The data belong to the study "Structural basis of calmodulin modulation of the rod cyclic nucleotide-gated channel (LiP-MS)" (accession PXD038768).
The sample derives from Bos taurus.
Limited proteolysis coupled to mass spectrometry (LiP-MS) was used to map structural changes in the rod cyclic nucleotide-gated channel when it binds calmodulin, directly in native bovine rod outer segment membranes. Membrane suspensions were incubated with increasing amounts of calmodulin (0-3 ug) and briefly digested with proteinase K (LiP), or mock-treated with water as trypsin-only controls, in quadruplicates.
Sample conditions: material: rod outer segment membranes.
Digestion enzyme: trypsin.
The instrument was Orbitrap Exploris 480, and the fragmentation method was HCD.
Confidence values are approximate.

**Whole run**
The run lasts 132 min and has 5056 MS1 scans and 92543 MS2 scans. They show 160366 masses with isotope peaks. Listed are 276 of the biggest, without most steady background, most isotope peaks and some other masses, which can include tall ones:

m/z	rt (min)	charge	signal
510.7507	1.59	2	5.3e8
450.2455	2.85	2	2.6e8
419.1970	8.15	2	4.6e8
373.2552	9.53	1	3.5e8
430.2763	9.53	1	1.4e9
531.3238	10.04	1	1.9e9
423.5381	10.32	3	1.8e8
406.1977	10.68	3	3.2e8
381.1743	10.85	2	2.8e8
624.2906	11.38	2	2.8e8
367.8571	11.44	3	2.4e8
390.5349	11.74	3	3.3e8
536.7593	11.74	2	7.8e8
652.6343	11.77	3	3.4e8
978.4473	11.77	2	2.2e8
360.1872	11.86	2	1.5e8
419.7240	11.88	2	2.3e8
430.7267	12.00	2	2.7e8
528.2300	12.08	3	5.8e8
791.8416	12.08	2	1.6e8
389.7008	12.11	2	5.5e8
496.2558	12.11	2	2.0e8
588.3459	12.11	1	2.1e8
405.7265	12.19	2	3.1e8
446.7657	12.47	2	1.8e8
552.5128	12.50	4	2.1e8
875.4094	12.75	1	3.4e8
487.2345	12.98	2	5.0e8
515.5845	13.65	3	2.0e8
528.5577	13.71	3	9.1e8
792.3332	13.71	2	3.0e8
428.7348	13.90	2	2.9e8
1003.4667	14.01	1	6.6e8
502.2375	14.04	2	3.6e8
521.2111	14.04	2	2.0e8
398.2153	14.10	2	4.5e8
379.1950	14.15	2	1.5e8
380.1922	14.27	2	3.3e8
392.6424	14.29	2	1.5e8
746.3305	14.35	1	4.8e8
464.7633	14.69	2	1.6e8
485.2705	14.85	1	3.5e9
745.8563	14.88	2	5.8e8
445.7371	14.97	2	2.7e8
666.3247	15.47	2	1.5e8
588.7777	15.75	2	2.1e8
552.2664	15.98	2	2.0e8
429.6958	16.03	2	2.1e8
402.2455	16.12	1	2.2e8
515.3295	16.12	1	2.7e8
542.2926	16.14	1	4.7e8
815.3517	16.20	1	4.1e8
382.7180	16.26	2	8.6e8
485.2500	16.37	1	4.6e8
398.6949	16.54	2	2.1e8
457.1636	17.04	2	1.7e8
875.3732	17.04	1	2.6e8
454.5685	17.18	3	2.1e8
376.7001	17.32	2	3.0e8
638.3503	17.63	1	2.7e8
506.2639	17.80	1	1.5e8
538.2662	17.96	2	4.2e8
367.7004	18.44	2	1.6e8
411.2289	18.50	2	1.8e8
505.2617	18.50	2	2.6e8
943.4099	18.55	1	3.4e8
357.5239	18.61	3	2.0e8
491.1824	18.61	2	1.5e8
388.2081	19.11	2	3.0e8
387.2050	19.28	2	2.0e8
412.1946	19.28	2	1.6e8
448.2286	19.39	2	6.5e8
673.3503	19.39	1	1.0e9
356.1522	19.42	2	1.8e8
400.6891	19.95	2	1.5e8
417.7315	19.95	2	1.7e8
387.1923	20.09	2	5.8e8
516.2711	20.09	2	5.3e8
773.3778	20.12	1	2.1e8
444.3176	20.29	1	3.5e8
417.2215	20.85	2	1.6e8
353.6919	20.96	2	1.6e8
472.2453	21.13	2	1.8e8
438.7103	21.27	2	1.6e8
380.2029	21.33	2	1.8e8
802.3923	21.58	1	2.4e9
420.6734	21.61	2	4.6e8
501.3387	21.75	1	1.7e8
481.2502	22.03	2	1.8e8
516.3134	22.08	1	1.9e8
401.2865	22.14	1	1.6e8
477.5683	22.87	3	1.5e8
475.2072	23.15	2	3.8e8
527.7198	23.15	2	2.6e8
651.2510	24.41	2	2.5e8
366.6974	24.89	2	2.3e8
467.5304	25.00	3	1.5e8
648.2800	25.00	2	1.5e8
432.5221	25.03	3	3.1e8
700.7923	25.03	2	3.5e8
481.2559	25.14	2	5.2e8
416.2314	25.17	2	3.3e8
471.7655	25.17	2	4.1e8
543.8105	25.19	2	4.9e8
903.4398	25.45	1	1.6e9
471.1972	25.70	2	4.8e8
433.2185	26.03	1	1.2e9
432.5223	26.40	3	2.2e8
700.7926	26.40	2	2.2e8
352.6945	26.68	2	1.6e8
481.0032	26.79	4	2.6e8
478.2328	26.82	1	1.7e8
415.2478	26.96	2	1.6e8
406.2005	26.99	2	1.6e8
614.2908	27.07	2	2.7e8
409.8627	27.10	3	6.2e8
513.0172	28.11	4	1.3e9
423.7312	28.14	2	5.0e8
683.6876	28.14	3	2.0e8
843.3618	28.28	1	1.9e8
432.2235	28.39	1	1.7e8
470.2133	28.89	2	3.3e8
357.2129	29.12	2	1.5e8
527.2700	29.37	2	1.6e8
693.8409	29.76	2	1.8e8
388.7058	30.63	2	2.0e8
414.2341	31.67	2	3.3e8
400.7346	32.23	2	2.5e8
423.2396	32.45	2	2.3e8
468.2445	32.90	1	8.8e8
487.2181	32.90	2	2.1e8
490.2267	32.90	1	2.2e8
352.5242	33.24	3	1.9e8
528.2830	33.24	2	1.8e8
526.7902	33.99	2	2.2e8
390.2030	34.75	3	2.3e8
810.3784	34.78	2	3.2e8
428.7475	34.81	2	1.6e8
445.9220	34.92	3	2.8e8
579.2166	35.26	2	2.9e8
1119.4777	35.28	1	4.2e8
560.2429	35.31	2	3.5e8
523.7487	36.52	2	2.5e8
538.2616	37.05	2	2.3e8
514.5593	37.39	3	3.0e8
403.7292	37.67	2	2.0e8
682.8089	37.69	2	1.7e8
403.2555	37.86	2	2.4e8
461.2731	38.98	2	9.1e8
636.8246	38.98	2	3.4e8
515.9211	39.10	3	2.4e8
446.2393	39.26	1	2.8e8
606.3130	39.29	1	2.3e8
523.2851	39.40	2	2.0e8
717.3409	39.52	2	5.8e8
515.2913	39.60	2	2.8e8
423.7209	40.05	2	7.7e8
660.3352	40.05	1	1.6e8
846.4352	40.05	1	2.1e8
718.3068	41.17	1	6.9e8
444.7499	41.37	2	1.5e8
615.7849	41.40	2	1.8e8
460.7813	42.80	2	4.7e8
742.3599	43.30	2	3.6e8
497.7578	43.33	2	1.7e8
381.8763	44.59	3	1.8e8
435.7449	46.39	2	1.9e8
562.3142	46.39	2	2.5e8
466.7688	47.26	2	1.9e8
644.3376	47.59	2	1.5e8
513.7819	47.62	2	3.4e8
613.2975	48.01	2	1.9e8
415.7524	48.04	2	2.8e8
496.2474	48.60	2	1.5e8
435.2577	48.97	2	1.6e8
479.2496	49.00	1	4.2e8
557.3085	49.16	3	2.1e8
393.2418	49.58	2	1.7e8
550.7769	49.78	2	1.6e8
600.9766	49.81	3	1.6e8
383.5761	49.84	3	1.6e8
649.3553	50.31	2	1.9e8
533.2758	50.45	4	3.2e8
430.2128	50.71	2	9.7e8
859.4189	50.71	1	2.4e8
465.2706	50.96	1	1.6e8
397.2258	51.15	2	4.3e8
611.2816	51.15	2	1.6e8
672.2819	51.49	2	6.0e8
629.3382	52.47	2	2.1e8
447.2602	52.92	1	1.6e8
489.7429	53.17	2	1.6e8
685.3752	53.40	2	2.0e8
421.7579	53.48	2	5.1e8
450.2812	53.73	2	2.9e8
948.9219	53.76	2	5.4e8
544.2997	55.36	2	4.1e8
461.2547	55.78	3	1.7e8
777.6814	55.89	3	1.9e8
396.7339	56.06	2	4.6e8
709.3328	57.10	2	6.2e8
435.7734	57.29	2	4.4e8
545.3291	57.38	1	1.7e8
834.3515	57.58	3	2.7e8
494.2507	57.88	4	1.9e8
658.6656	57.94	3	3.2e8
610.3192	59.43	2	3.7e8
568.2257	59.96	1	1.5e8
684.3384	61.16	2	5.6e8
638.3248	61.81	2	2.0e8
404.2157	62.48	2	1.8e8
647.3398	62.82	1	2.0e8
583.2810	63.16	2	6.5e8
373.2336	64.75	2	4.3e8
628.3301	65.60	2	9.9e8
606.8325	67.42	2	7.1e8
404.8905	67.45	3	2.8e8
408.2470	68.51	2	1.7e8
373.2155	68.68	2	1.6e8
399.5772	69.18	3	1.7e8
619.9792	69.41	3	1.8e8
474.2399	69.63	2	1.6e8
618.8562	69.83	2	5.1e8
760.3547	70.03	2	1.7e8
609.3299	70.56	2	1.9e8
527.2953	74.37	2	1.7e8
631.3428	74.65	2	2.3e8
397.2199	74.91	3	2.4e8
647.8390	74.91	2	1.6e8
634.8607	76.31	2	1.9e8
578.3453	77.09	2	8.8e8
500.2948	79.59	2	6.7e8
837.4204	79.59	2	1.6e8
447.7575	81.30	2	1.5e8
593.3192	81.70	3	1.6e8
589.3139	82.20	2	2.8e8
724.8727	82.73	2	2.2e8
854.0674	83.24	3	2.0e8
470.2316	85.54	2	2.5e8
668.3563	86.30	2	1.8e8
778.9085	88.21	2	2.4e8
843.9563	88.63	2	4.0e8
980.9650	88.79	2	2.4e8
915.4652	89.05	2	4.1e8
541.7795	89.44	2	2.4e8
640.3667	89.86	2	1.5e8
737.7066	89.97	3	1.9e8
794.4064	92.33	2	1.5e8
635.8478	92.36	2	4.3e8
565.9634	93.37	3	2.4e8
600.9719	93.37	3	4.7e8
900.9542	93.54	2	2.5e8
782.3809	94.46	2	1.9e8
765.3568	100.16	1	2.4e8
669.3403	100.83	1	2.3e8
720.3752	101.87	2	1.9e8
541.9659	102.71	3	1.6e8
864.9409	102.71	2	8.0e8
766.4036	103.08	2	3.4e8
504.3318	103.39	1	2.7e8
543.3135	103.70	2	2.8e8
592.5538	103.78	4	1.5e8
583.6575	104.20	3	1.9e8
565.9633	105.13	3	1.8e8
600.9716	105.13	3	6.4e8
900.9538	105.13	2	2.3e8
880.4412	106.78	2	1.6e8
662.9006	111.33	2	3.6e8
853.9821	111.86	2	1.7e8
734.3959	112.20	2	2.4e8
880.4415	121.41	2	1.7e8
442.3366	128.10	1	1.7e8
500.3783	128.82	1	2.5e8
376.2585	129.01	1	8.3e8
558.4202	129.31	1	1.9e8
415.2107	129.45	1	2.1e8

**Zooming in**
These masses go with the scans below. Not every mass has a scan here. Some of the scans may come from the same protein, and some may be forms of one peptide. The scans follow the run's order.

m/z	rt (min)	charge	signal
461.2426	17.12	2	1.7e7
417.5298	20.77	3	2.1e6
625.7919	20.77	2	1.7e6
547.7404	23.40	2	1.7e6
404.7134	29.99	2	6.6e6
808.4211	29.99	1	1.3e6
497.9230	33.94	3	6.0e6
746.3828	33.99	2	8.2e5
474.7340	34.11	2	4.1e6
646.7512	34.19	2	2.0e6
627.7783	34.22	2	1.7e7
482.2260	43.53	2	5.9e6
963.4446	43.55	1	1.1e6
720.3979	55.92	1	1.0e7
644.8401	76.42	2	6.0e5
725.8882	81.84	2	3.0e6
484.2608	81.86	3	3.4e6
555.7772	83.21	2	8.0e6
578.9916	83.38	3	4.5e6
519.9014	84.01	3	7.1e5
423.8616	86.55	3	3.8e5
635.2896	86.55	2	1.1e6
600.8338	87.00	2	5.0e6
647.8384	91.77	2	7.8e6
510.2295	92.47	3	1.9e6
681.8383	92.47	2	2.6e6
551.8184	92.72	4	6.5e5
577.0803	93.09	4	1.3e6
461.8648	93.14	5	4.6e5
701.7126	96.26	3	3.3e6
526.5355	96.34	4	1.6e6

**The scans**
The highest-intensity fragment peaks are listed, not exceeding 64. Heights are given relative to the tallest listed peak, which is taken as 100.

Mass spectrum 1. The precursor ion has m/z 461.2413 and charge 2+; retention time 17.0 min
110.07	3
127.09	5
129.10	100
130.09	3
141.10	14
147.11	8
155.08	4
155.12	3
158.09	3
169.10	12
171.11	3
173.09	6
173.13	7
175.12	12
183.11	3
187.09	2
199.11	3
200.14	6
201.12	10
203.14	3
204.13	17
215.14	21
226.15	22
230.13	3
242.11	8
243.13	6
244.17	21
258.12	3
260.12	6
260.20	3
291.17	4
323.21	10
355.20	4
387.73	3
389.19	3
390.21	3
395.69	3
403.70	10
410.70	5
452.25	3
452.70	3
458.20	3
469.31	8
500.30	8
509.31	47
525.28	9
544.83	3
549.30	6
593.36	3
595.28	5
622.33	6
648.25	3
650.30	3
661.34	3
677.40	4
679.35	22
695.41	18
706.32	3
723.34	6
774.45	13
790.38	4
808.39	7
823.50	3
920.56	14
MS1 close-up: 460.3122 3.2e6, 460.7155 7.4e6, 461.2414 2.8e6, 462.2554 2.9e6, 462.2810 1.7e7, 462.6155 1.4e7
Labelled peaks: 147.11 -> y1 +K, 204.13 -> y2 +G, 291.17 -> y3 +S, 525.28 -> y5 +PH, 622.33 -> y6 +P, 679.35 -> y7 +G, 808.39 -> y8 +E, 243.13 -> b2 +LE, 129.10 -> y1-H2O, 130.09 -> y1-NH3, 661.34 -> y7-H2O, 790.38 -> y8-H2O, 395.69 -> y8-H2O++, 215.14 -> a2, 389.19 -> internal GPPH, 110.07 -> imm H
Assignment: LEGPPHSGK [0.99]

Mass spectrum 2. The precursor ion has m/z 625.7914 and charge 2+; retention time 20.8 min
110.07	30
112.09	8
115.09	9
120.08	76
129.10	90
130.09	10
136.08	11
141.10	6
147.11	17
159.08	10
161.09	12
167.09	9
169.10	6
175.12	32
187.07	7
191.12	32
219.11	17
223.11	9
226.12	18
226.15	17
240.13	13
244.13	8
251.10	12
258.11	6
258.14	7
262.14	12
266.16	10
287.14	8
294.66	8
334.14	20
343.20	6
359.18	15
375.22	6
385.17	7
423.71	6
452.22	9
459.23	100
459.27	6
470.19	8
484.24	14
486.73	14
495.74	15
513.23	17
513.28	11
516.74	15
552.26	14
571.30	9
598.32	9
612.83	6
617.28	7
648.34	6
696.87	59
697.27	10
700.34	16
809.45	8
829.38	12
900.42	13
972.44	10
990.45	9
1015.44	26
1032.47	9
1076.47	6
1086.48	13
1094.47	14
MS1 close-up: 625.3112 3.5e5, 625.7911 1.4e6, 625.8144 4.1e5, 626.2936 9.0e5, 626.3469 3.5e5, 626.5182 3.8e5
Labelled peaks: 175.12 -> y1 +R, 459.27 -> y3 +QR, 359.18 -> y5++ +EE, 423.71 -> y6++ +E, 459.23 -> y7++ +A, 1032.47 -> y8 +D, 516.74 -> y8++, 552.26 -> y9++ +A, 219.11 -> b2 +FA, 334.14 -> b3 +D, 1076.47 -> b9, 571.30 -> y4-NH3, 700.34 -> y5-NH3, 829.38 -> y6-NH3, 900.42 -> y7-NH3, 1015.44 -> y8-NH3, 1086.48 -> y9-NH3, 191.12 -> a2, 617.28 -> precursor-NH3++, 159.08 -> internal AD-CO, 187.07 -> internal AD, 258.11 -> internal EQ, 112.09 -> imm R-NH3, 120.08 -> imm F
Assignment: FADAEEEQRR [0.99]

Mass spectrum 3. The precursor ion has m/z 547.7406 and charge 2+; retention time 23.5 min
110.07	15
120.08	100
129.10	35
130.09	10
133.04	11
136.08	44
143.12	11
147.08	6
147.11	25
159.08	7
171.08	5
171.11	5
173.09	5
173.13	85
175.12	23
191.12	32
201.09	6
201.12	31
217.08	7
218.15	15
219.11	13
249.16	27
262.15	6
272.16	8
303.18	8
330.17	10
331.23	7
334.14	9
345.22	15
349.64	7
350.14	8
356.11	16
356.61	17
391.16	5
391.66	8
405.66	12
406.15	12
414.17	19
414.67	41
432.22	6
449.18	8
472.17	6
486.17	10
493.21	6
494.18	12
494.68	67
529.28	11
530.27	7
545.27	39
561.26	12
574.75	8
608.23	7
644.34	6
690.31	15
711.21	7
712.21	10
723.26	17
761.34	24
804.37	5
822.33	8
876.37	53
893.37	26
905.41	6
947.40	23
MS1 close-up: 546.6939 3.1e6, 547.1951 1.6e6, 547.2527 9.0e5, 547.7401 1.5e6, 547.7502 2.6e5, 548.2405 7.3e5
Compared with scan 2, this peptide measures about 156.10 Da lighter. The peaks in common include scan 2's b2, b3 and y1. Shifted by that mass: that scan's y3 to 303.18 (y2 here), y8 to 876.37 (y7 here).
Labelled peaks: 175.12 -> y1 +R, 303.18 -> y2 +Q, 432.22 -> y3 +E, 561.26 -> y4 +E, 690.31 -> y5 +E, 761.34 -> y6 +A, 876.37 -> y7 +D, 947.40 -> y8 +A, 219.11 -> b2 +FA, 334.14 -> b3 +D, 191.12 -> a2, 120.08 -> imm F
Assignment: FADAEEEQR [0.99]

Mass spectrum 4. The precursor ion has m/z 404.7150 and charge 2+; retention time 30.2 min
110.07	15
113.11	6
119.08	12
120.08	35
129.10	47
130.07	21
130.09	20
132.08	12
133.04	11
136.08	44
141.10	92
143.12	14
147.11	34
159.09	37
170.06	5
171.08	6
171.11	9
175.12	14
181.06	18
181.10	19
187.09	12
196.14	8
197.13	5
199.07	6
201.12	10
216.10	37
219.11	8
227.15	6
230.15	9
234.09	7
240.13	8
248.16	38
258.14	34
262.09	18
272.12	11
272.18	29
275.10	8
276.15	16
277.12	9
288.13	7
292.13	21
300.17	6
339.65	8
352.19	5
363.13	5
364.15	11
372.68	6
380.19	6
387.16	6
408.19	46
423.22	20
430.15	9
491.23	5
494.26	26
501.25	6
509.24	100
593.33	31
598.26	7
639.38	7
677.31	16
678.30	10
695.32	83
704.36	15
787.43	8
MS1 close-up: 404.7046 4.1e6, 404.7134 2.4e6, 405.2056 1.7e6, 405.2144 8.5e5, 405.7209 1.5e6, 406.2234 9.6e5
Labelled peaks: 147.11 -> y1 +K, 276.15 -> y2 +E, 423.22 -> y3 +F, 494.26 -> y4 +A, 593.33 -> y5 +V, 216.10 -> b2 +SQ, 129.10 -> y1-H2O, 130.09 -> y1-NH3, 258.14 -> y2-H2O, 704.36 -> y6-NH3, 352.19 -> y6-H2O++, 199.07 -> b2-NH3, 120.08 -> imm F
Assignment: SQVAFEK [0.99]

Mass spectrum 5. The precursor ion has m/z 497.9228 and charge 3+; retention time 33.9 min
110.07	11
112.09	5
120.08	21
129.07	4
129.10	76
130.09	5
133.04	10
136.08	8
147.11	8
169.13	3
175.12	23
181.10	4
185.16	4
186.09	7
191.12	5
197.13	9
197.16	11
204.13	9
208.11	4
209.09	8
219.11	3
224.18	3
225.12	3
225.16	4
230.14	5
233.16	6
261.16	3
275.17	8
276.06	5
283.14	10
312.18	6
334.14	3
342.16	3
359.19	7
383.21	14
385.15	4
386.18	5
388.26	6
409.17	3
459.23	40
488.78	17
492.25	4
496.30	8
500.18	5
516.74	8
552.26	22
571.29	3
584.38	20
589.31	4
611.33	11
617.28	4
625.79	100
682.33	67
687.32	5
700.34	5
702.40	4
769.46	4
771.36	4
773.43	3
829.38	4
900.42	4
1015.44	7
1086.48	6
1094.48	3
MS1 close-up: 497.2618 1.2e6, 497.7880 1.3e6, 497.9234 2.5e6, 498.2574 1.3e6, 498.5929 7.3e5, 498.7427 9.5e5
Against scan 2, the neutral mass is about 241.18 Da heavier. Shared peaks include that scan's y1, y5++, y7++, y8++ and y9++.
Labelled peaks: 175.12 -> y1 +R, 230.14 -> y3++ +QR, 359.19 -> y5++ +EE, 459.23 -> y7++ +AE, 516.74 -> y8++ +D, 552.26 -> y9++ +A, 625.79 -> y10++ +F, 682.33 -> y11++ +L, 571.29 -> y4-NH3, 700.34 -> y5-NH3, 829.38 -> y6-NH3, 900.42 -> y7-NH3, 1015.44 -> y8-NH3, 1086.48 -> y9-NH3, 617.28 -> y10-NH3++, 224.18 -> b2-H2O, 225.16 -> b2-NH3, 492.25 -> precursor-NH3+++, 191.12 -> internal FA-CO, 219.11 -> internal FA, 233.16 -> internal LF-CO, 261.16 -> internal LF, 334.14 -> internal FAD, 112.09 -> imm R-NH3, 120.08 -> imm F
Assignment: KLFADAEEEQRR [0.99]

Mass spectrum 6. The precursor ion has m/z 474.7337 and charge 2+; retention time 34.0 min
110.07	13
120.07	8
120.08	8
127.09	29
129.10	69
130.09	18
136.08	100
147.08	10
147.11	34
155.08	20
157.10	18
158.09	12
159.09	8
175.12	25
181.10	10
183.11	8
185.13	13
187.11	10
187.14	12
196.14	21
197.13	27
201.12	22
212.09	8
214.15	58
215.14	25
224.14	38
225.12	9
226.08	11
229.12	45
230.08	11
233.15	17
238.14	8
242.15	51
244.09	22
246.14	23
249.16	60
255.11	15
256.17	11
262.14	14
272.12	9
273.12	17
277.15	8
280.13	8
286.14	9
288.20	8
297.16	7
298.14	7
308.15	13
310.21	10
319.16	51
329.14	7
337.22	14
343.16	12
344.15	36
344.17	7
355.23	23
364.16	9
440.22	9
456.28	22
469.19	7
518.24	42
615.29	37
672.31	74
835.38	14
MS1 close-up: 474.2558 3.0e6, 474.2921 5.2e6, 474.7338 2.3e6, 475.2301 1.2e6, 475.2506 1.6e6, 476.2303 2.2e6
Labelled peaks: 147.11 -> y1 +K, 364.16 -> y3 +C(cam)G, 518.24 -> y5 +PG, 615.29 -> y6 +P, 308.15 -> y6++, 672.31 -> y7 +G, 835.38 -> y8 +Y, 277.15 -> b2 +LY, 129.10 -> y1-H2O, 130.09 -> y1-NH3, 187.11 -> y2-NH3, 249.16 -> a2, 469.19 -> internal PPGC(cam)G, 136.08 -> imm Y
Assignment: LYGPPGC(cam)GK [0.99]

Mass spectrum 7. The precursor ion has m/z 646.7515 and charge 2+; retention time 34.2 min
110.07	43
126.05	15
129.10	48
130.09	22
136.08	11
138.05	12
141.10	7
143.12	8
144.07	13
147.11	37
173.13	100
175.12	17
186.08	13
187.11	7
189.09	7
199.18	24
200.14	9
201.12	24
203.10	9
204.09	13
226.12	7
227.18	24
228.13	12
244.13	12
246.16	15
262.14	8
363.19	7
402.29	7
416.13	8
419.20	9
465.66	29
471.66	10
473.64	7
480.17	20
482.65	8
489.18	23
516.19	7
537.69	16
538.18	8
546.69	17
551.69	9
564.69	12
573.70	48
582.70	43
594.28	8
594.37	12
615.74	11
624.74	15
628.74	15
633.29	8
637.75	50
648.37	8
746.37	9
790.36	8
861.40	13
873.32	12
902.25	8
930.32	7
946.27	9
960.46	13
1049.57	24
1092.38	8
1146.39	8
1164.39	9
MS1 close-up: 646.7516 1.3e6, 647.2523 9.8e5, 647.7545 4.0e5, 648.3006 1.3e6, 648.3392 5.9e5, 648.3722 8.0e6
Labelled peaks: 147.11 -> y1 +K, 262.14 -> y2 +D, 363.19 -> y3 +T, 1092.38 -> y9, 546.69 -> y9++, 201.12 -> b2 +SI, 930.32 -> b8, 1146.39 -> b10 +TD, 129.10 -> y1-H2O, 130.09 -> y1-NH3, 244.13 -> y2-H2O, 537.69 -> y9-H2O++, 538.18 -> y9-NH3++, 173.13 -> a2, 637.75 -> precursor-H2O++, 136.08 -> imm Y
Assignment: SIDSNPYDTDK and a calcium ion in place of two protons (+37.947 Da), position not fixed by the fragments [0.40]

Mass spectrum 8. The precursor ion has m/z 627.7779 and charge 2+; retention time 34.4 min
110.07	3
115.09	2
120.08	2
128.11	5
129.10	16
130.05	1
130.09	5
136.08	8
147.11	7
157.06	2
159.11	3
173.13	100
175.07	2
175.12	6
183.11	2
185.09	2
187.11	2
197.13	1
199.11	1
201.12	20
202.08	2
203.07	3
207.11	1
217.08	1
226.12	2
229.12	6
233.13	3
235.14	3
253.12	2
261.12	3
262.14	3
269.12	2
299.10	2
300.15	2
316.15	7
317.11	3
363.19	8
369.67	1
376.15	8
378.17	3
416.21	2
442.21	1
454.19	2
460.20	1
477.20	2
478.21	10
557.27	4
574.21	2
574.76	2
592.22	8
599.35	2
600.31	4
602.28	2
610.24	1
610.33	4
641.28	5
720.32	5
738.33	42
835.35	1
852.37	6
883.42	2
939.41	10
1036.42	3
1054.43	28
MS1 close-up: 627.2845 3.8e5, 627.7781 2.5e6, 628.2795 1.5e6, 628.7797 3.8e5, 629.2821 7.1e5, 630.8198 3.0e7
Labelled peaks: 147.11 -> y1 +K, 262.14 -> y2 +D, 363.19 -> y3 +T, 478.21 -> y4 +D, 641.28 -> y5 +Y, 738.33 -> y6 +P, 369.67 -> y6++, 852.37 -> y7 +N, 939.41 -> y8 +S, 1054.43 -> y9 +D, 201.12 -> b2 +SI, 316.15 -> b3 +D, 129.10 -> y1-H2O, 130.09 -> y1-NH3, 460.20 -> y4-H2O, 720.32 -> y6-H2O, 835.35 -> y7-NH3, 1036.42 -> y9-H2O, 183.11 -> b2-H2O, 173.13 -> a2, 175.07 -> internal DS-CO, 202.08 -> internal SN, 203.07 -> internal DS, 217.08 -> internal DT, 229.12 -> internal ID, 233.13 -> internal PY-CO, 261.12 -> internal PY, 299.10 -> internal DSN-H2O, 317.11 -> internal DSN, 376.15 -> internal PYD, 477.20 -> internal PYDT, 592.22 -> internal PYDTD, 136.08 -> imm Y
Assignment: SIDSNPYDTDK [0.99]

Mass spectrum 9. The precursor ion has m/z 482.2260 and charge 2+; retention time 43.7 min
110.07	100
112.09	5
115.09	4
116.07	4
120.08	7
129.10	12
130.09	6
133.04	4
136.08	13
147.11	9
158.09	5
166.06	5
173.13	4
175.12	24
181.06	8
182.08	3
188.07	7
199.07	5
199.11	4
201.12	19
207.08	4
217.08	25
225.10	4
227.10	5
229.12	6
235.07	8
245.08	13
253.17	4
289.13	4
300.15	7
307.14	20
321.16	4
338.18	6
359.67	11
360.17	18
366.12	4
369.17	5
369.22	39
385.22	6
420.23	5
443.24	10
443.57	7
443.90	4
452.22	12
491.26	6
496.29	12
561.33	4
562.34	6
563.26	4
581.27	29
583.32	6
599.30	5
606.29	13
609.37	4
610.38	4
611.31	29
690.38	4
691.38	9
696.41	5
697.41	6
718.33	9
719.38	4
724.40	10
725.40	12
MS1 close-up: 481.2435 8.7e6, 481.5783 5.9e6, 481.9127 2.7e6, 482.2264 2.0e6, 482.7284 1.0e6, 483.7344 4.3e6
Labelled peaks: 147.11 -> y1 +K, 307.14 -> y2 +C(cam), 420.23 -> y3 +I, 491.26 -> y4 +A, 606.29 -> y5 +D, 245.08 -> b2 +DE, 129.10 -> y1-H2O, 130.09 -> y1-NH3, 289.13 -> y2-H2O, 217.08 -> a2, 133.04 -> imm C(cam)
Assignment: DEIDAIC(cam)K [0.95]

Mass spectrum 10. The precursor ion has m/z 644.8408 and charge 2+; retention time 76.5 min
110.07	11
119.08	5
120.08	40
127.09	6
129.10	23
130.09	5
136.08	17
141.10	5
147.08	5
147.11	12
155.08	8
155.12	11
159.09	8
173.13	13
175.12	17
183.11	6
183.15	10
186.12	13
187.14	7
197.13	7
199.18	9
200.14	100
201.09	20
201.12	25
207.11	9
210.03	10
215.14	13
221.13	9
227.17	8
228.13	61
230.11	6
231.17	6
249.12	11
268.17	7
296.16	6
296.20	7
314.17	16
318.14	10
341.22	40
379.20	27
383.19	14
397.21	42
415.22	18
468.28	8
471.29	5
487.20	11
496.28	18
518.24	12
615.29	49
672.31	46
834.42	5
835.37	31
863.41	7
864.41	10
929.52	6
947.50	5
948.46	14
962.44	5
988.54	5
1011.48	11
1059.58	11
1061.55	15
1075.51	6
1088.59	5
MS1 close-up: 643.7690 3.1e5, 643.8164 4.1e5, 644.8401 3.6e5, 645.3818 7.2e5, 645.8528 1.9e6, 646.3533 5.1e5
Relative to scan 6, this peptide measures about 340.21 Da heavier. Shared peaks include that scan's y1, y5, y6, y7 and y8.
Labelled peaks: 147.11 -> y1 +K, 518.24 -> y5, 615.29 -> y6 +P, 672.31 -> y7 +G, 835.37 -> y8 +Y, 948.46 -> y9 +L, 1061.55 -> y10 +L, 228.13 -> b2 +(cam)-GI, 341.22 -> b3 +L, 129.10 -> y1-H2O, 130.09 -> y1-NH3, 186.12 -> y2-H2O, 200.14 -> a2, 127.09 -> internal GP-CO, 155.08 -> internal GP, 199.18 -> internal IL-CO, 227.17 -> internal IL, 318.14 -> internal YGP, 136.08 -> imm Y
Assignment: (cam)-GILLYGPPGC(cam)GK [0.70]

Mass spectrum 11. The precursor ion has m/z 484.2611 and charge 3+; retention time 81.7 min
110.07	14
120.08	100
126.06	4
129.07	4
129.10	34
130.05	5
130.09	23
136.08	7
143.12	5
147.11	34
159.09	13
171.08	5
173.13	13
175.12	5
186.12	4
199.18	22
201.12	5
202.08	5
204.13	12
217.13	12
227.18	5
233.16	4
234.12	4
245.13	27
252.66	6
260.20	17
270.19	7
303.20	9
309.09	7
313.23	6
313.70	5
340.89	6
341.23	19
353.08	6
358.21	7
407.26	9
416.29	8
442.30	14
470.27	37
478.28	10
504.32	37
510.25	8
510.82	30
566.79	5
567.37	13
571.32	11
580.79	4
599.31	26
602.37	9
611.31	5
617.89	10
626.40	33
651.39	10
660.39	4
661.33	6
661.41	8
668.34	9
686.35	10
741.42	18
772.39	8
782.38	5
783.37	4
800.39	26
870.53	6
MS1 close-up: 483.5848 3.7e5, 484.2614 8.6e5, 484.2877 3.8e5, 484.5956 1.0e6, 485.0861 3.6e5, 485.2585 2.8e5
Labelled peaks: 147.11 -> y1 +K, 260.20 -> y2 +I, 407.26 -> y3 +F, 204.13 -> y3++, 504.32 -> y4 +P, 252.66 -> y4++, 651.39 -> y5 +F, 270.19 -> b2 +RI, 341.23 -> b3 +A, 470.27 -> b4 +E, 599.31 -> b5 +E, 686.35 -> b6 +S, 800.39 -> b7 +N, 129.10 -> y1-H2O, 130.09 -> y1-NH3, 668.34 -> b6-H2O, 782.38 -> b7-H2O, 783.37 -> b7-NH3, 313.23 -> a3, 571.32 -> a5, 772.39 -> a7, 202.08 -> internal SN, 217.13 -> internal FP-CO, 245.13 -> internal FP, 358.21 -> internal PFI, 120.08 -> imm F
Assignment: RIAEESNFPFIK [0.99]

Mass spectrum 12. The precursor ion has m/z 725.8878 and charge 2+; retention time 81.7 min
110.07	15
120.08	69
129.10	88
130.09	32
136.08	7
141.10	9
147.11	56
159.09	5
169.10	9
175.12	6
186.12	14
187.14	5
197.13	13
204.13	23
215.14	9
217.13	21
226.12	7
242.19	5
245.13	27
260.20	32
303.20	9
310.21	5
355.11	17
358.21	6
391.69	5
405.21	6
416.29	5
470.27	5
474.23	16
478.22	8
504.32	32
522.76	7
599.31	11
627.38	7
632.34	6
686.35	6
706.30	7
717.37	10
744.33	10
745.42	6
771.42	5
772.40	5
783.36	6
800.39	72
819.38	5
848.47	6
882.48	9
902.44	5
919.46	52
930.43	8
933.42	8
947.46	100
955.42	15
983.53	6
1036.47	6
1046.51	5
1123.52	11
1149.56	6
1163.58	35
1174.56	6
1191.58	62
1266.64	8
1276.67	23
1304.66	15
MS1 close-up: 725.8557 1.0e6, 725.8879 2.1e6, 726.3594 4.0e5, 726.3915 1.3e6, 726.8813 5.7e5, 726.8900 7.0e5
The same neutral mass as scan 11, in a different charge state and at about the same time. Shared peaks include scan 11's b4, b5, b6, b7, y1, y2 and y4.
Labelled peaks: 147.11 -> y1 +K, 260.20 -> y2 +I, 504.32 -> y4 +PF, 470.27 -> b4, 599.31 -> b5 +E, 686.35 -> b6 +S, 800.39 -> b7 +N, 947.46 -> b8 +F, 474.23 -> b8++, 522.76 -> b9++ +P, 1191.58 -> b10 +F, 1304.66 -> b11 +I, 129.10 -> y1-H2O, 130.09 -> y1-NH3, 242.19 -> y2-H2O, 1276.67 -> y11-H2O, 783.36 -> b7-NH3, 391.69 -> b7-H2O++, 930.43 -> b8-NH3, 1174.56 -> b10-NH3, 772.40 -> a7, 919.46 -> a8, 1163.58 -> a10, 217.13 -> internal FP-CO, 245.13 -> internal FP, 358.21 -> internal PFI, 120.08 -> imm F
Assignment: RIAEESNFPFIK [0.99]

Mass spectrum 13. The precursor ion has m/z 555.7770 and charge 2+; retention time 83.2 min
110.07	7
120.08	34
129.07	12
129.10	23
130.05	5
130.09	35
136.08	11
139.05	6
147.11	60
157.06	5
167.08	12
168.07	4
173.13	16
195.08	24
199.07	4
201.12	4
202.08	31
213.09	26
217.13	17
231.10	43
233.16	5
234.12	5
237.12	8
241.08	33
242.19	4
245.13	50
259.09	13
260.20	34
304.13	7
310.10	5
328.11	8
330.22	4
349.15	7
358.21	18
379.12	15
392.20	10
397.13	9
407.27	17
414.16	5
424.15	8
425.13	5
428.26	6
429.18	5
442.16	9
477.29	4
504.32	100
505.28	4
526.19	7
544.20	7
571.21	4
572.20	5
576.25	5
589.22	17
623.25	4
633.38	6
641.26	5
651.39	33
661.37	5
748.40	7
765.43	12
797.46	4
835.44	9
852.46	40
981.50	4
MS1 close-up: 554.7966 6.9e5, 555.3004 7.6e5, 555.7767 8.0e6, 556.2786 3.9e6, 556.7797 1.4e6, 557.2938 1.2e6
Compared with scan 12, the neutral mass is about 340.22 Da lighter. Shared peaks include that scan's y1, y2 and y4. Moved by the same mass: scan 12's b5 to 259.09 (b2 here).
Labelled peaks: 147.11 -> y1 +K, 260.20 -> y2 +I, 407.27 -> y3 +F, 504.32 -> y4 +P, 651.39 -> y5 +F, 765.43 -> y6 +N, 852.46 -> y7 +S, 981.50 -> y8 +E, 259.09 -> b2 +EE, 129.10 -> y1-H2O, 130.09 -> y1-NH3, 242.19 -> y2-H2O, 748.40 -> y6-NH3, 835.44 -> y7-NH3, 241.08 -> b2-H2O, 328.11 -> b3-H2O, 442.16 -> b4-H2O, 589.22 -> b5-H2O, 231.10 -> a2, 202.08 -> internal SN, 217.13 -> internal FP-CO, 245.13 -> internal FP, 349.15 -> internal SNF, 358.21 -> internal PFI, 392.20 -> internal FPF, 505.28 -> internal FPFI, 120.08 -> imm F
Assignment: EESNFPFIK [0.99]

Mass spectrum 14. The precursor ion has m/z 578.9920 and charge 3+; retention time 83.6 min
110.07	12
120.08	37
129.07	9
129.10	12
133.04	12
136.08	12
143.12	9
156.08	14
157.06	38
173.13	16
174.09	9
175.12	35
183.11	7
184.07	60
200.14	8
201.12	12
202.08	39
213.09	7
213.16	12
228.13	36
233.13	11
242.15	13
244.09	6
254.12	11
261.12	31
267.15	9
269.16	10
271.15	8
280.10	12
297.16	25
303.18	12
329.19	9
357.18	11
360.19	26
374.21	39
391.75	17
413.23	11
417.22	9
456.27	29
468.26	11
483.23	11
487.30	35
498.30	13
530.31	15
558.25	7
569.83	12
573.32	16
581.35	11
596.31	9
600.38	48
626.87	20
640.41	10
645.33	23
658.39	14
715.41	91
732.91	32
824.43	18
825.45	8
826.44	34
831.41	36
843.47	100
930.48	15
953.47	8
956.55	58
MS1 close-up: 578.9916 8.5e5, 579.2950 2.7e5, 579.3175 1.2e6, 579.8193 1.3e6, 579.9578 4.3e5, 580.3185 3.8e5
Labelled peaks: 175.12 -> y1 +R, 329.19 -> y3 +PG, 391.75 -> y7++, 456.27 -> y8++ +E, 626.87 -> y11++ +LID, 732.91 -> y13++ +PD, 271.15 -> b2 +NR, 483.23 -> b4 +PD, 596.31 -> b5 +L, 824.43 -> b7 +ID, 953.47 -> b8 +E, 581.35 -> y5-NH3, 254.12 -> b2-NH3, 573.32 -> precursor-NH3+++
Assignment: NRPDLIDEALLRPGR [0.99]

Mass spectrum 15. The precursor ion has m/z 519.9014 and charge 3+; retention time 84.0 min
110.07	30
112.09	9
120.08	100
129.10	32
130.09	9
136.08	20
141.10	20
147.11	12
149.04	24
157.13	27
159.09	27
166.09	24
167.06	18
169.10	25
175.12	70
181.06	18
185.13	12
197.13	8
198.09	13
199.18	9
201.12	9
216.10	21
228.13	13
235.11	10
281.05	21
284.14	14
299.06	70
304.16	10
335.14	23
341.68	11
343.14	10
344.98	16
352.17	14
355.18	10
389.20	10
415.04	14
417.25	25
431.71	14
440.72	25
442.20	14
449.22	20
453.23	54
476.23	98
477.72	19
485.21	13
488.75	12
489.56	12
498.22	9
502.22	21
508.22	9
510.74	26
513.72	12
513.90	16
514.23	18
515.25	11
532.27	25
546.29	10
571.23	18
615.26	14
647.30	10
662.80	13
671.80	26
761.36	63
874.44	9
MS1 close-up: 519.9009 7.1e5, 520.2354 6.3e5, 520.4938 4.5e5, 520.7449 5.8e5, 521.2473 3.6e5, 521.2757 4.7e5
Labelled peaks: 175.12 -> y1 +R, 304.16 -> y2 +E, 417.25 -> y3 +I, 532.27 -> y4 +D, 615.26 -> y10++, 671.80 -> y11++ +L, 216.10 -> b2 +SQ, 515.25 -> y4-NH3, 662.80 -> y11-H2O++, 198.09 -> b2-H2O, 513.90 -> precursor-H2O+++, 514.23 -> precursor-NH3+++, 112.09 -> imm R-NH3
Assignment: SQLSC(cam)VVVDDIER plus a calcium ion in place of two protons (+37.947 Da), site not determined [0.90]

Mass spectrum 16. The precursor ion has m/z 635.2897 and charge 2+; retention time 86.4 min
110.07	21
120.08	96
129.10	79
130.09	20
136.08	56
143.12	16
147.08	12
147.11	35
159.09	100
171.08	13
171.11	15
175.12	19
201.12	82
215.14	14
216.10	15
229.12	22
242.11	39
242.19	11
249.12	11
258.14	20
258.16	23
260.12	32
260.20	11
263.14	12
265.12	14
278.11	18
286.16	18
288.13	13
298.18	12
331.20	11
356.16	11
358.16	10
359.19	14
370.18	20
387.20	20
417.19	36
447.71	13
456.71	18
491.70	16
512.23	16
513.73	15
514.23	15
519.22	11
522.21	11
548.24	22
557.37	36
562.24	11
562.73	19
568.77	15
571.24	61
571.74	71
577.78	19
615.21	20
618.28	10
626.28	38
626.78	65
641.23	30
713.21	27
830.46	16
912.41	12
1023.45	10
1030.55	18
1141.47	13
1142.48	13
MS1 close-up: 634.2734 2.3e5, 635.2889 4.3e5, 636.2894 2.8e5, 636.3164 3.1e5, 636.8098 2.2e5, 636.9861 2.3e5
Labelled peaks: 147.11 -> y1 +K, 260.20 -> y2 +L, 557.37 -> y5 +PSI, 912.41 -> y8 +AMD(ca), 456.71 -> y8++, 577.78 -> y10++ +IE, 229.12 -> b2 +DI, 358.16 -> b3 +E, 713.21 -> b6 +AMD(ca), 129.10 -> y1-H2O, 130.09 -> y1-NH3, 242.19 -> y2-H2O, 447.71 -> y8-H2O++, 1023.45 -> y9-H2O, 512.23 -> y9-H2O++, 568.77 -> y10-H2O++, 201.12 -> a2, 626.28 -> precursor-H2O++, 298.18 -> internal PSI
Assignment: DIEAMDPSILK, carrying a calcium ion in place of two protons (+37.947 Da) at an undetermined site [0.90]

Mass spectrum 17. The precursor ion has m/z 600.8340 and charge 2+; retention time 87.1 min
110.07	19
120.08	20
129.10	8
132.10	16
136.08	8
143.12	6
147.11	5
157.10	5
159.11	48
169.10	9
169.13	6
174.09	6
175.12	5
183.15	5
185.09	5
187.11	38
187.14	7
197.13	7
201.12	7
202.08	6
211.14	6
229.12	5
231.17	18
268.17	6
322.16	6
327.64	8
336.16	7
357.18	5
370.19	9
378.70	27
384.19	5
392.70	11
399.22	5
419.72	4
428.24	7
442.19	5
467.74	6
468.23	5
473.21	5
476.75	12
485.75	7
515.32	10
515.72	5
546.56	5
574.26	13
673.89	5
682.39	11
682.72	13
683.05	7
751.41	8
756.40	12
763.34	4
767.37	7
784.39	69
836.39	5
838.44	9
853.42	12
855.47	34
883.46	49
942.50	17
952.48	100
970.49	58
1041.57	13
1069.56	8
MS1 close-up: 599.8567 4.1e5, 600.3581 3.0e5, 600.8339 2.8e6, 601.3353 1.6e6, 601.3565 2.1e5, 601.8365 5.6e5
Labelled peaks: 132.10 -> y1 +L, 231.17 -> y2 +V, 202.08 -> b2 +NS, 473.21 -> b4 +DR, 574.26 -> b5 +T, 336.16 -> b6++ +P, 784.39 -> b7 +L, 392.70 -> b7++, 883.46 -> b8 +V, 970.49 -> b9 +S, 485.75 -> b9++, 1069.56 -> b10 +V, 327.64 -> b6-NH3++, 767.37 -> b7-NH3, 384.19 -> b7-NH3++, 952.48 -> b9-H2O, 476.75 -> b9-H2O++, 174.09 -> a2, 756.40 -> a7, 855.47 -> a8, 942.50 -> a9, 1041.57 -> a10, 159.11 -> internal VS-CO, 169.10 -> internal VS-H2O, 183.15 -> internal PL-CO, 187.11 -> internal VS, 211.14 -> internal PL
Assignment: NSDRTPLVSVL [0.99]

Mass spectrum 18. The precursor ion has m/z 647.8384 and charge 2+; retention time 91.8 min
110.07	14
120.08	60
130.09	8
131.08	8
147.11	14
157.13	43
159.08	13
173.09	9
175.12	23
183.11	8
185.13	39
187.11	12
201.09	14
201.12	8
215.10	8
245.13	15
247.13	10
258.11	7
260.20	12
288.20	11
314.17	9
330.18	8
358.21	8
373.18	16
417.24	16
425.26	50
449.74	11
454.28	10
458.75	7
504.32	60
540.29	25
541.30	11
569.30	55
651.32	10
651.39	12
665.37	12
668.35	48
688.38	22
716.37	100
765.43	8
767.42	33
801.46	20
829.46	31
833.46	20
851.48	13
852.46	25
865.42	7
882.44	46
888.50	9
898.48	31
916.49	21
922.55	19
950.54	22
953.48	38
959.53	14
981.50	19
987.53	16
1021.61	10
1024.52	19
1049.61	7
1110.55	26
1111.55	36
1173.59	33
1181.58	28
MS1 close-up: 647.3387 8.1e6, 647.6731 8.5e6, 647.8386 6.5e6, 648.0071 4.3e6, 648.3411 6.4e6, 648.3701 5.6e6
Compared with scan 12, this peptide measures about 156.10 Da lighter. Shared peaks include that scan's y1, y2 and y4. Shifted by that mass: scan 12's b4 to 314.17 (b3 here).
Labelled peaks: 147.11 -> y1 +K, 260.20 -> y2 +I, 504.32 -> y4 +PF, 651.39 -> y5 +F, 765.43 -> y6 +N, 852.46 -> y7 +S, 981.50 -> y8 +E, 1110.55 -> y9 +E, 1181.58 -> y10 +A, 185.13 -> b2 +IA, 314.17 -> b3 +E, 130.09 -> y1-NH3, 157.13 -> a2, 358.21 -> internal PFI, 120.08 -> imm F
Assignment: IAEESNFPFIK [0.99]

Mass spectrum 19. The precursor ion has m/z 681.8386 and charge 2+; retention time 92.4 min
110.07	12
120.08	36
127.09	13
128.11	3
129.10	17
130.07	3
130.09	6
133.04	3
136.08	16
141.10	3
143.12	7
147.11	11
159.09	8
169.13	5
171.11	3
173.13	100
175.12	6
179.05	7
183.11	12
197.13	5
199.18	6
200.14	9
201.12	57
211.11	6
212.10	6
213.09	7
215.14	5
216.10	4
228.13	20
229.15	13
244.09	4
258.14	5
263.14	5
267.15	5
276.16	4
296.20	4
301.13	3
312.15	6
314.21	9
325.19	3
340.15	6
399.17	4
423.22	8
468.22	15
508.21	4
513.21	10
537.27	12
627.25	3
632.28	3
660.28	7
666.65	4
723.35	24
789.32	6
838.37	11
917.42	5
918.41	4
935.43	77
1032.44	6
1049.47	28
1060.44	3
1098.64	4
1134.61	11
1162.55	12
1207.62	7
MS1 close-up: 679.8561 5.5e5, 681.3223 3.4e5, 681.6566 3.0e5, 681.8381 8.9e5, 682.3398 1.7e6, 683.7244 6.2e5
Labelled peaks: 147.11 -> y1 +K, 276.16 -> y2 +E, 423.22 -> y3 +F, 537.27 -> y4 +N, 723.35 -> y5 +W, 838.37 -> y6 +D, 935.43 -> y7 +P, 468.22 -> y7++, 1049.47 -> y8 +N, 1162.55 -> y9 +I, 201.12 -> b2 +SI, 314.21 -> b3 +I, 129.10 -> y1-H2O, 130.09 -> y1-NH3, 258.14 -> y2-H2O, 917.42 -> y7-H2O, 1032.44 -> y8-NH3, 183.11 -> b2-H2O, 296.20 -> b3-H2O, 173.13 -> a2, 200.14 -> internal IN-CO, 212.10 -> internal NP, 213.09 -> internal PD, 228.13 -> internal IN, 301.13 -> internal WN, 325.19 -> internal INP, 399.17 -> internal PDW, 513.21 -> internal NPDW, 660.28 -> internal PDWNF, 789.32 -> internal PDWNFE, 120.08 -> imm F, 159.09 -> imm W
Assignment: SIINPDWNFEK [0.99]

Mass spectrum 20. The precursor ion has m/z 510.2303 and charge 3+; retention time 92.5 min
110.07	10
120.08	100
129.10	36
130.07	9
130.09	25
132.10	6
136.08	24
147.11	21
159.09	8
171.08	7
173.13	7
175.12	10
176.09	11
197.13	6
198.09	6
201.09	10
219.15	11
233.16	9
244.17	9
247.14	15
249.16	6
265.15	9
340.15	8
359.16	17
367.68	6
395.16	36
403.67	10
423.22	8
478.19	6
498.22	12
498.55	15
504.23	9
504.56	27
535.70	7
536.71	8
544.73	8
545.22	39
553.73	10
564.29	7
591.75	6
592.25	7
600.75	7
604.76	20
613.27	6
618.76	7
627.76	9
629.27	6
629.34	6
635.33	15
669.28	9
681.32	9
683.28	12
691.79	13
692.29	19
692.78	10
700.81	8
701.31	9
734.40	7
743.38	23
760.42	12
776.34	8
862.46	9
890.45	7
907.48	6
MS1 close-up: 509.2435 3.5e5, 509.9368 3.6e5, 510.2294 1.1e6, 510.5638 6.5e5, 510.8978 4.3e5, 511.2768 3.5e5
Labelled peaks: 147.11 -> y1 +K, 423.22 -> y3 +FE, 600.75 -> y9++, 700.81 -> y11++ +SI, 129.10 -> y1-H2O, 130.09 -> y1-NH3, 478.19 -> y7-H2O++, 535.70 -> y8-NH3++, 591.75 -> y9-H2O++, 592.25 -> y9-NH3++, 691.79 -> y11-H2O++, 692.29 -> y11-NH3++, 198.09 -> b2-H2O, 504.23 -> precursor-H2O+++, 504.56 -> precursor-NH3+++, 120.08 -> imm F, 159.09 -> imm W, 701.31 -> y11++ isotope
Assignment: QSIINPDWNFEK and a calcium ion in place of two protons (+37.947 Da), position not fixed by the fragments [0.30]

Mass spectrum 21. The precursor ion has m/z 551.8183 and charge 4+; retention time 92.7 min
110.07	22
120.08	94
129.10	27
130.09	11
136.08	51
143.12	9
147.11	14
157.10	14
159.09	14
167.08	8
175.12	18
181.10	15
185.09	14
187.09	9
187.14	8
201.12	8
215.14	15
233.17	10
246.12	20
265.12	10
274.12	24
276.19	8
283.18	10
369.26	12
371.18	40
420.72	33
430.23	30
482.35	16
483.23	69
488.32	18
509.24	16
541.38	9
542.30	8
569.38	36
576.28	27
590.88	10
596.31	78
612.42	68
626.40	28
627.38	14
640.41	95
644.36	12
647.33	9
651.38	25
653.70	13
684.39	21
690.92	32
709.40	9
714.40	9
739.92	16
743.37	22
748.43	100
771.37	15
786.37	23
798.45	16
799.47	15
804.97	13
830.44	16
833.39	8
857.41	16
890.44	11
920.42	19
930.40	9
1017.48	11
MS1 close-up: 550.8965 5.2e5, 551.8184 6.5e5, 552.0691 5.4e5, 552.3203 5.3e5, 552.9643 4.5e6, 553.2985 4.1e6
Compared with scan 14, the neutral mass is about 469.29 Da heavier. The peaks in common include that scan's b4 and b5. Shifted by that mass, divided by the ion's charge: that scan's y7++ to 626.40 (y11++ here), y8++ to 690.92 (y12++ here).
Labelled peaks: 147.11 -> y1 +K, 590.88 -> y10++, 626.40 -> y11++ +A, 690.92 -> y12++ +E, 748.43 -> y13++ +D, 804.97 -> y14++ +I, 483.23 -> b4, 596.31 -> b5 +L, 709.40 -> b6 +I, 653.70 -> b17+++, 129.10 -> y1-H2O, 130.09 -> y1-NH3, 627.38 -> y5-NH3, 739.92 -> y13-NH3++
Assignment: NRPDLIDEALLRPGRLEVK [0.90]

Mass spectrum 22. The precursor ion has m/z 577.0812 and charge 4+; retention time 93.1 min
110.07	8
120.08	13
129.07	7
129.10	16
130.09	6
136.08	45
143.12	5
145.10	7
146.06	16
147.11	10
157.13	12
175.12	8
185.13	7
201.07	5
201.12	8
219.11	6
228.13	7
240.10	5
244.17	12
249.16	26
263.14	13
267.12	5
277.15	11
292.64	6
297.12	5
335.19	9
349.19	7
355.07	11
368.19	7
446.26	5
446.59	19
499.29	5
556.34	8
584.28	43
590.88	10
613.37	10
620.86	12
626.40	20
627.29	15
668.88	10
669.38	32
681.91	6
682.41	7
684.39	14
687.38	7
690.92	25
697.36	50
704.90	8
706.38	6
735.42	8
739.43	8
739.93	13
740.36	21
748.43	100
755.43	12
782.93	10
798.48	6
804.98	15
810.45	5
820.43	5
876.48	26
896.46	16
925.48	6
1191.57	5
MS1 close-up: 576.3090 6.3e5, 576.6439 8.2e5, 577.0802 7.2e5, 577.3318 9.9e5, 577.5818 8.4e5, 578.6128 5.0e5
Against scan 21, the neutral mass is about 101.05 Da heavier. Recurring here: that scan's y1, y10++, y11++, y12++, y13++ and y14++. Shifted by that mass, divided by the ion's charge: scan 21's b4 to 584.28 (b5 here), b5 to 697.36 (b6 here), b6 to 810.45 (b7 here), b17+++ to 687.38 (b18+++ here).
Labelled peaks: 147.11 -> y1 +K, 798.48 -> y7, 590.88 -> y10++ +LLR, 626.40 -> y11++ +A, 690.92 -> y12++ +E, 748.43 -> y13++ +D, 499.29 -> y13+++, 804.98 -> y14++ +I, 735.42 -> y19+++, 584.28 -> b5, 292.64 -> b5++, 697.36 -> b6 +L, 349.19 -> b6++, 810.45 -> b7 +I, 925.48 -> b8 +D, 687.38 -> b18+++, 129.10 -> y1-H2O, 130.09 -> y1-NH3, 681.91 -> y12-H2O++, 739.43 -> y13-H2O++, 739.93 -> y13-NH3++, 157.13 -> internal AL-CO, 185.13 -> internal AL, 682.41 -> y12-H2O++ isotope
Assignment: TNRPDLIDEALLRPGRLEVK [0.99]

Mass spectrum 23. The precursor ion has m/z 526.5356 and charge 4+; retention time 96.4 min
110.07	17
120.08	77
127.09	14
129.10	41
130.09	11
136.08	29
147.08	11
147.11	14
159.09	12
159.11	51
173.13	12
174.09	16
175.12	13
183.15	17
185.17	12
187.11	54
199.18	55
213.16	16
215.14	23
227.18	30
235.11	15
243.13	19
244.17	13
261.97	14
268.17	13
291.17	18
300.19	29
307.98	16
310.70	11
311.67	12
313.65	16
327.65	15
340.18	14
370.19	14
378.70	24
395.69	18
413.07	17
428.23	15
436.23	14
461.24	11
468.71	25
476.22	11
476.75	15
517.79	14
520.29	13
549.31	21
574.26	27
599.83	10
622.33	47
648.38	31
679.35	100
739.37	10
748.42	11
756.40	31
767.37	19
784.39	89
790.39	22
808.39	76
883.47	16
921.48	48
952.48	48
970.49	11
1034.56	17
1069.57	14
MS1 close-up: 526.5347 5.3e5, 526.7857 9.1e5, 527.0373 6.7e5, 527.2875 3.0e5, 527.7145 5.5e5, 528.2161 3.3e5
Compared with scan 17, this peptide measures about 902.46 Da heavier. Shared peaks include that scan's b5, b7, b8, b9 and b10. Moved by the same mass: scan 17's y1 to 1034.56 (y10 here).
Labelled peaks: 147.11 -> y1 +K, 291.17 -> y3 +SG, 428.23 -> y4 +H, 622.33 -> y6 +PP, 311.67 -> y6++, 679.35 -> y7 +G, 340.18 -> y7++, 808.39 -> y8 +E, 921.48 -> y9 +L, 461.24 -> y9++, 1034.56 -> y10 +L, 517.79 -> y10++, 574.26 -> b5, 784.39 -> b7 +PL, 883.47 -> b8 +V, 970.49 -> b9 +S, 1069.57 -> b10 +V, 129.10 -> y1-H2O, 130.09 -> y1-NH3, 187.11 -> y2-NH3, 790.39 -> y8-H2O, 395.69 -> y8-H2O++, 327.65 -> b6-NH3++, 767.37 -> b7-NH3, 952.48 -> b9-H2O, 476.75 -> b9-H2O++, 174.09 -> a2, 756.40 -> a7, 185.17 -> internal LV-CO, 199.18 -> internal LL-CO, 213.16 -> internal LV, 215.14 -> internal LE-CO, 227.18 -> internal LL, 243.13 -> internal LE, 300.19 -> internal LVS, 476.22 -> internal PPHSG, 110.07 -> imm H
Assignment: NSDRTPLVSVLLEGPPHSGK [0.99]

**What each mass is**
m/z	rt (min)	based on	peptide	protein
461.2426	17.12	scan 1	LEGPPHSGK	NSF
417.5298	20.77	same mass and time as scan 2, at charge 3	FADAEEEQRR	NSF
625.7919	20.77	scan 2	FADAEEEQRR	NSF
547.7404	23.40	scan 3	FADAEEEQR	NSF
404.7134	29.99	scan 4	SQVAFEK	NSF
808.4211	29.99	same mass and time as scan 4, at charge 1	SQVAFEK	NSF
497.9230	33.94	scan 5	KLFADAEEEQRR	NSF
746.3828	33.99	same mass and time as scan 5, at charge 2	KLFADAEEEQRR	NSF
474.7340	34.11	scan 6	LYGPPGC(cam)GK	NSF (or a close relative)
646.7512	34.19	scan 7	SIDSNPYDTDK and a calcium ion in place of two protons (+37.947 Da), position not fixed by the fragments (only a guess)	NSF, if the peptide is right
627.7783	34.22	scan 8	SIDSNPYDTDK	NSF
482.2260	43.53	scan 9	DEIDAIC(cam)K	NSF
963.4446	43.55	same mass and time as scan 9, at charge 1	DEIDAIC(cam)K	NSF
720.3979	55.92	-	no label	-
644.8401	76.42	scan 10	(cam)-GILLYGPPGC(cam)GK (uncertain)	NSF, if the peptide is right
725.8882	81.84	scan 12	RIAEESNFPFIK	NSF
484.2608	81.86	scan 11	RIAEESNFPFIK	NSF
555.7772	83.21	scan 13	EESNFPFIK	NSF
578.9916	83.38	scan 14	NRPDLIDEALLRPGR	NSF
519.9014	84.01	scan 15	SQLSC(cam)VVVDDIER and a calcium ion in place of two protons (+37.947 Da), position not fixed by the fragments	NSF
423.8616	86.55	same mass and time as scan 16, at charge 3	DIEAMDPSILK, carrying a calcium ion in place of two protons (+37.947 Da) at an undetermined site	NSF
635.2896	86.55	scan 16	DIEAMDPSILK + a calcium ion in place of two protons (+37.947 Da) (site open)	NSF
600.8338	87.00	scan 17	NSDRTPLVSVL	NSF
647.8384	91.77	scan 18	IAEESNFPFIK	NSF
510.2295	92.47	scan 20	QSIINPDWNFEK with a calcium ion in place of two protons (+37.947 Da) (unlocalised) (only a guess)	NSF, if the peptide is right
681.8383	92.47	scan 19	SIINPDWNFEK	NSF
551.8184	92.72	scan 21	NRPDLIDEALLRPGRLEVK	NSF
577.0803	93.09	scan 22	TNRPDLIDEALLRPGRLEVK	NSF
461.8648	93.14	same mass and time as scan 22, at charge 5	TNRPDLIDEALLRPGRLEVK	NSF
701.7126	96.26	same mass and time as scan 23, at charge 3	NSDRTPLVSVLLEGPPHSGK	NSF
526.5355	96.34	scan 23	NSDRTPLVSVLLEGPPHSGK	NSF

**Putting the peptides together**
- Scans 1, 2, 3, 4, 5, 6, 8, 9, 11, 12, 13, 14, 15, 16, 17, 18, 19, 21, 22 and 23: 19 peptides of Vesicle-fusing ATPase (NSF, A0A3Q1LSE5). These scans cover residues 106-116, 151-161, 181-187, 207-217, 258-266, 304-315, 328-335, 373-392, 530-549, 555-566 and 595-607 of its 771 residues. 1 of the peptides could also come from a close relative. Scans 7, 10 and 20 may belong here too.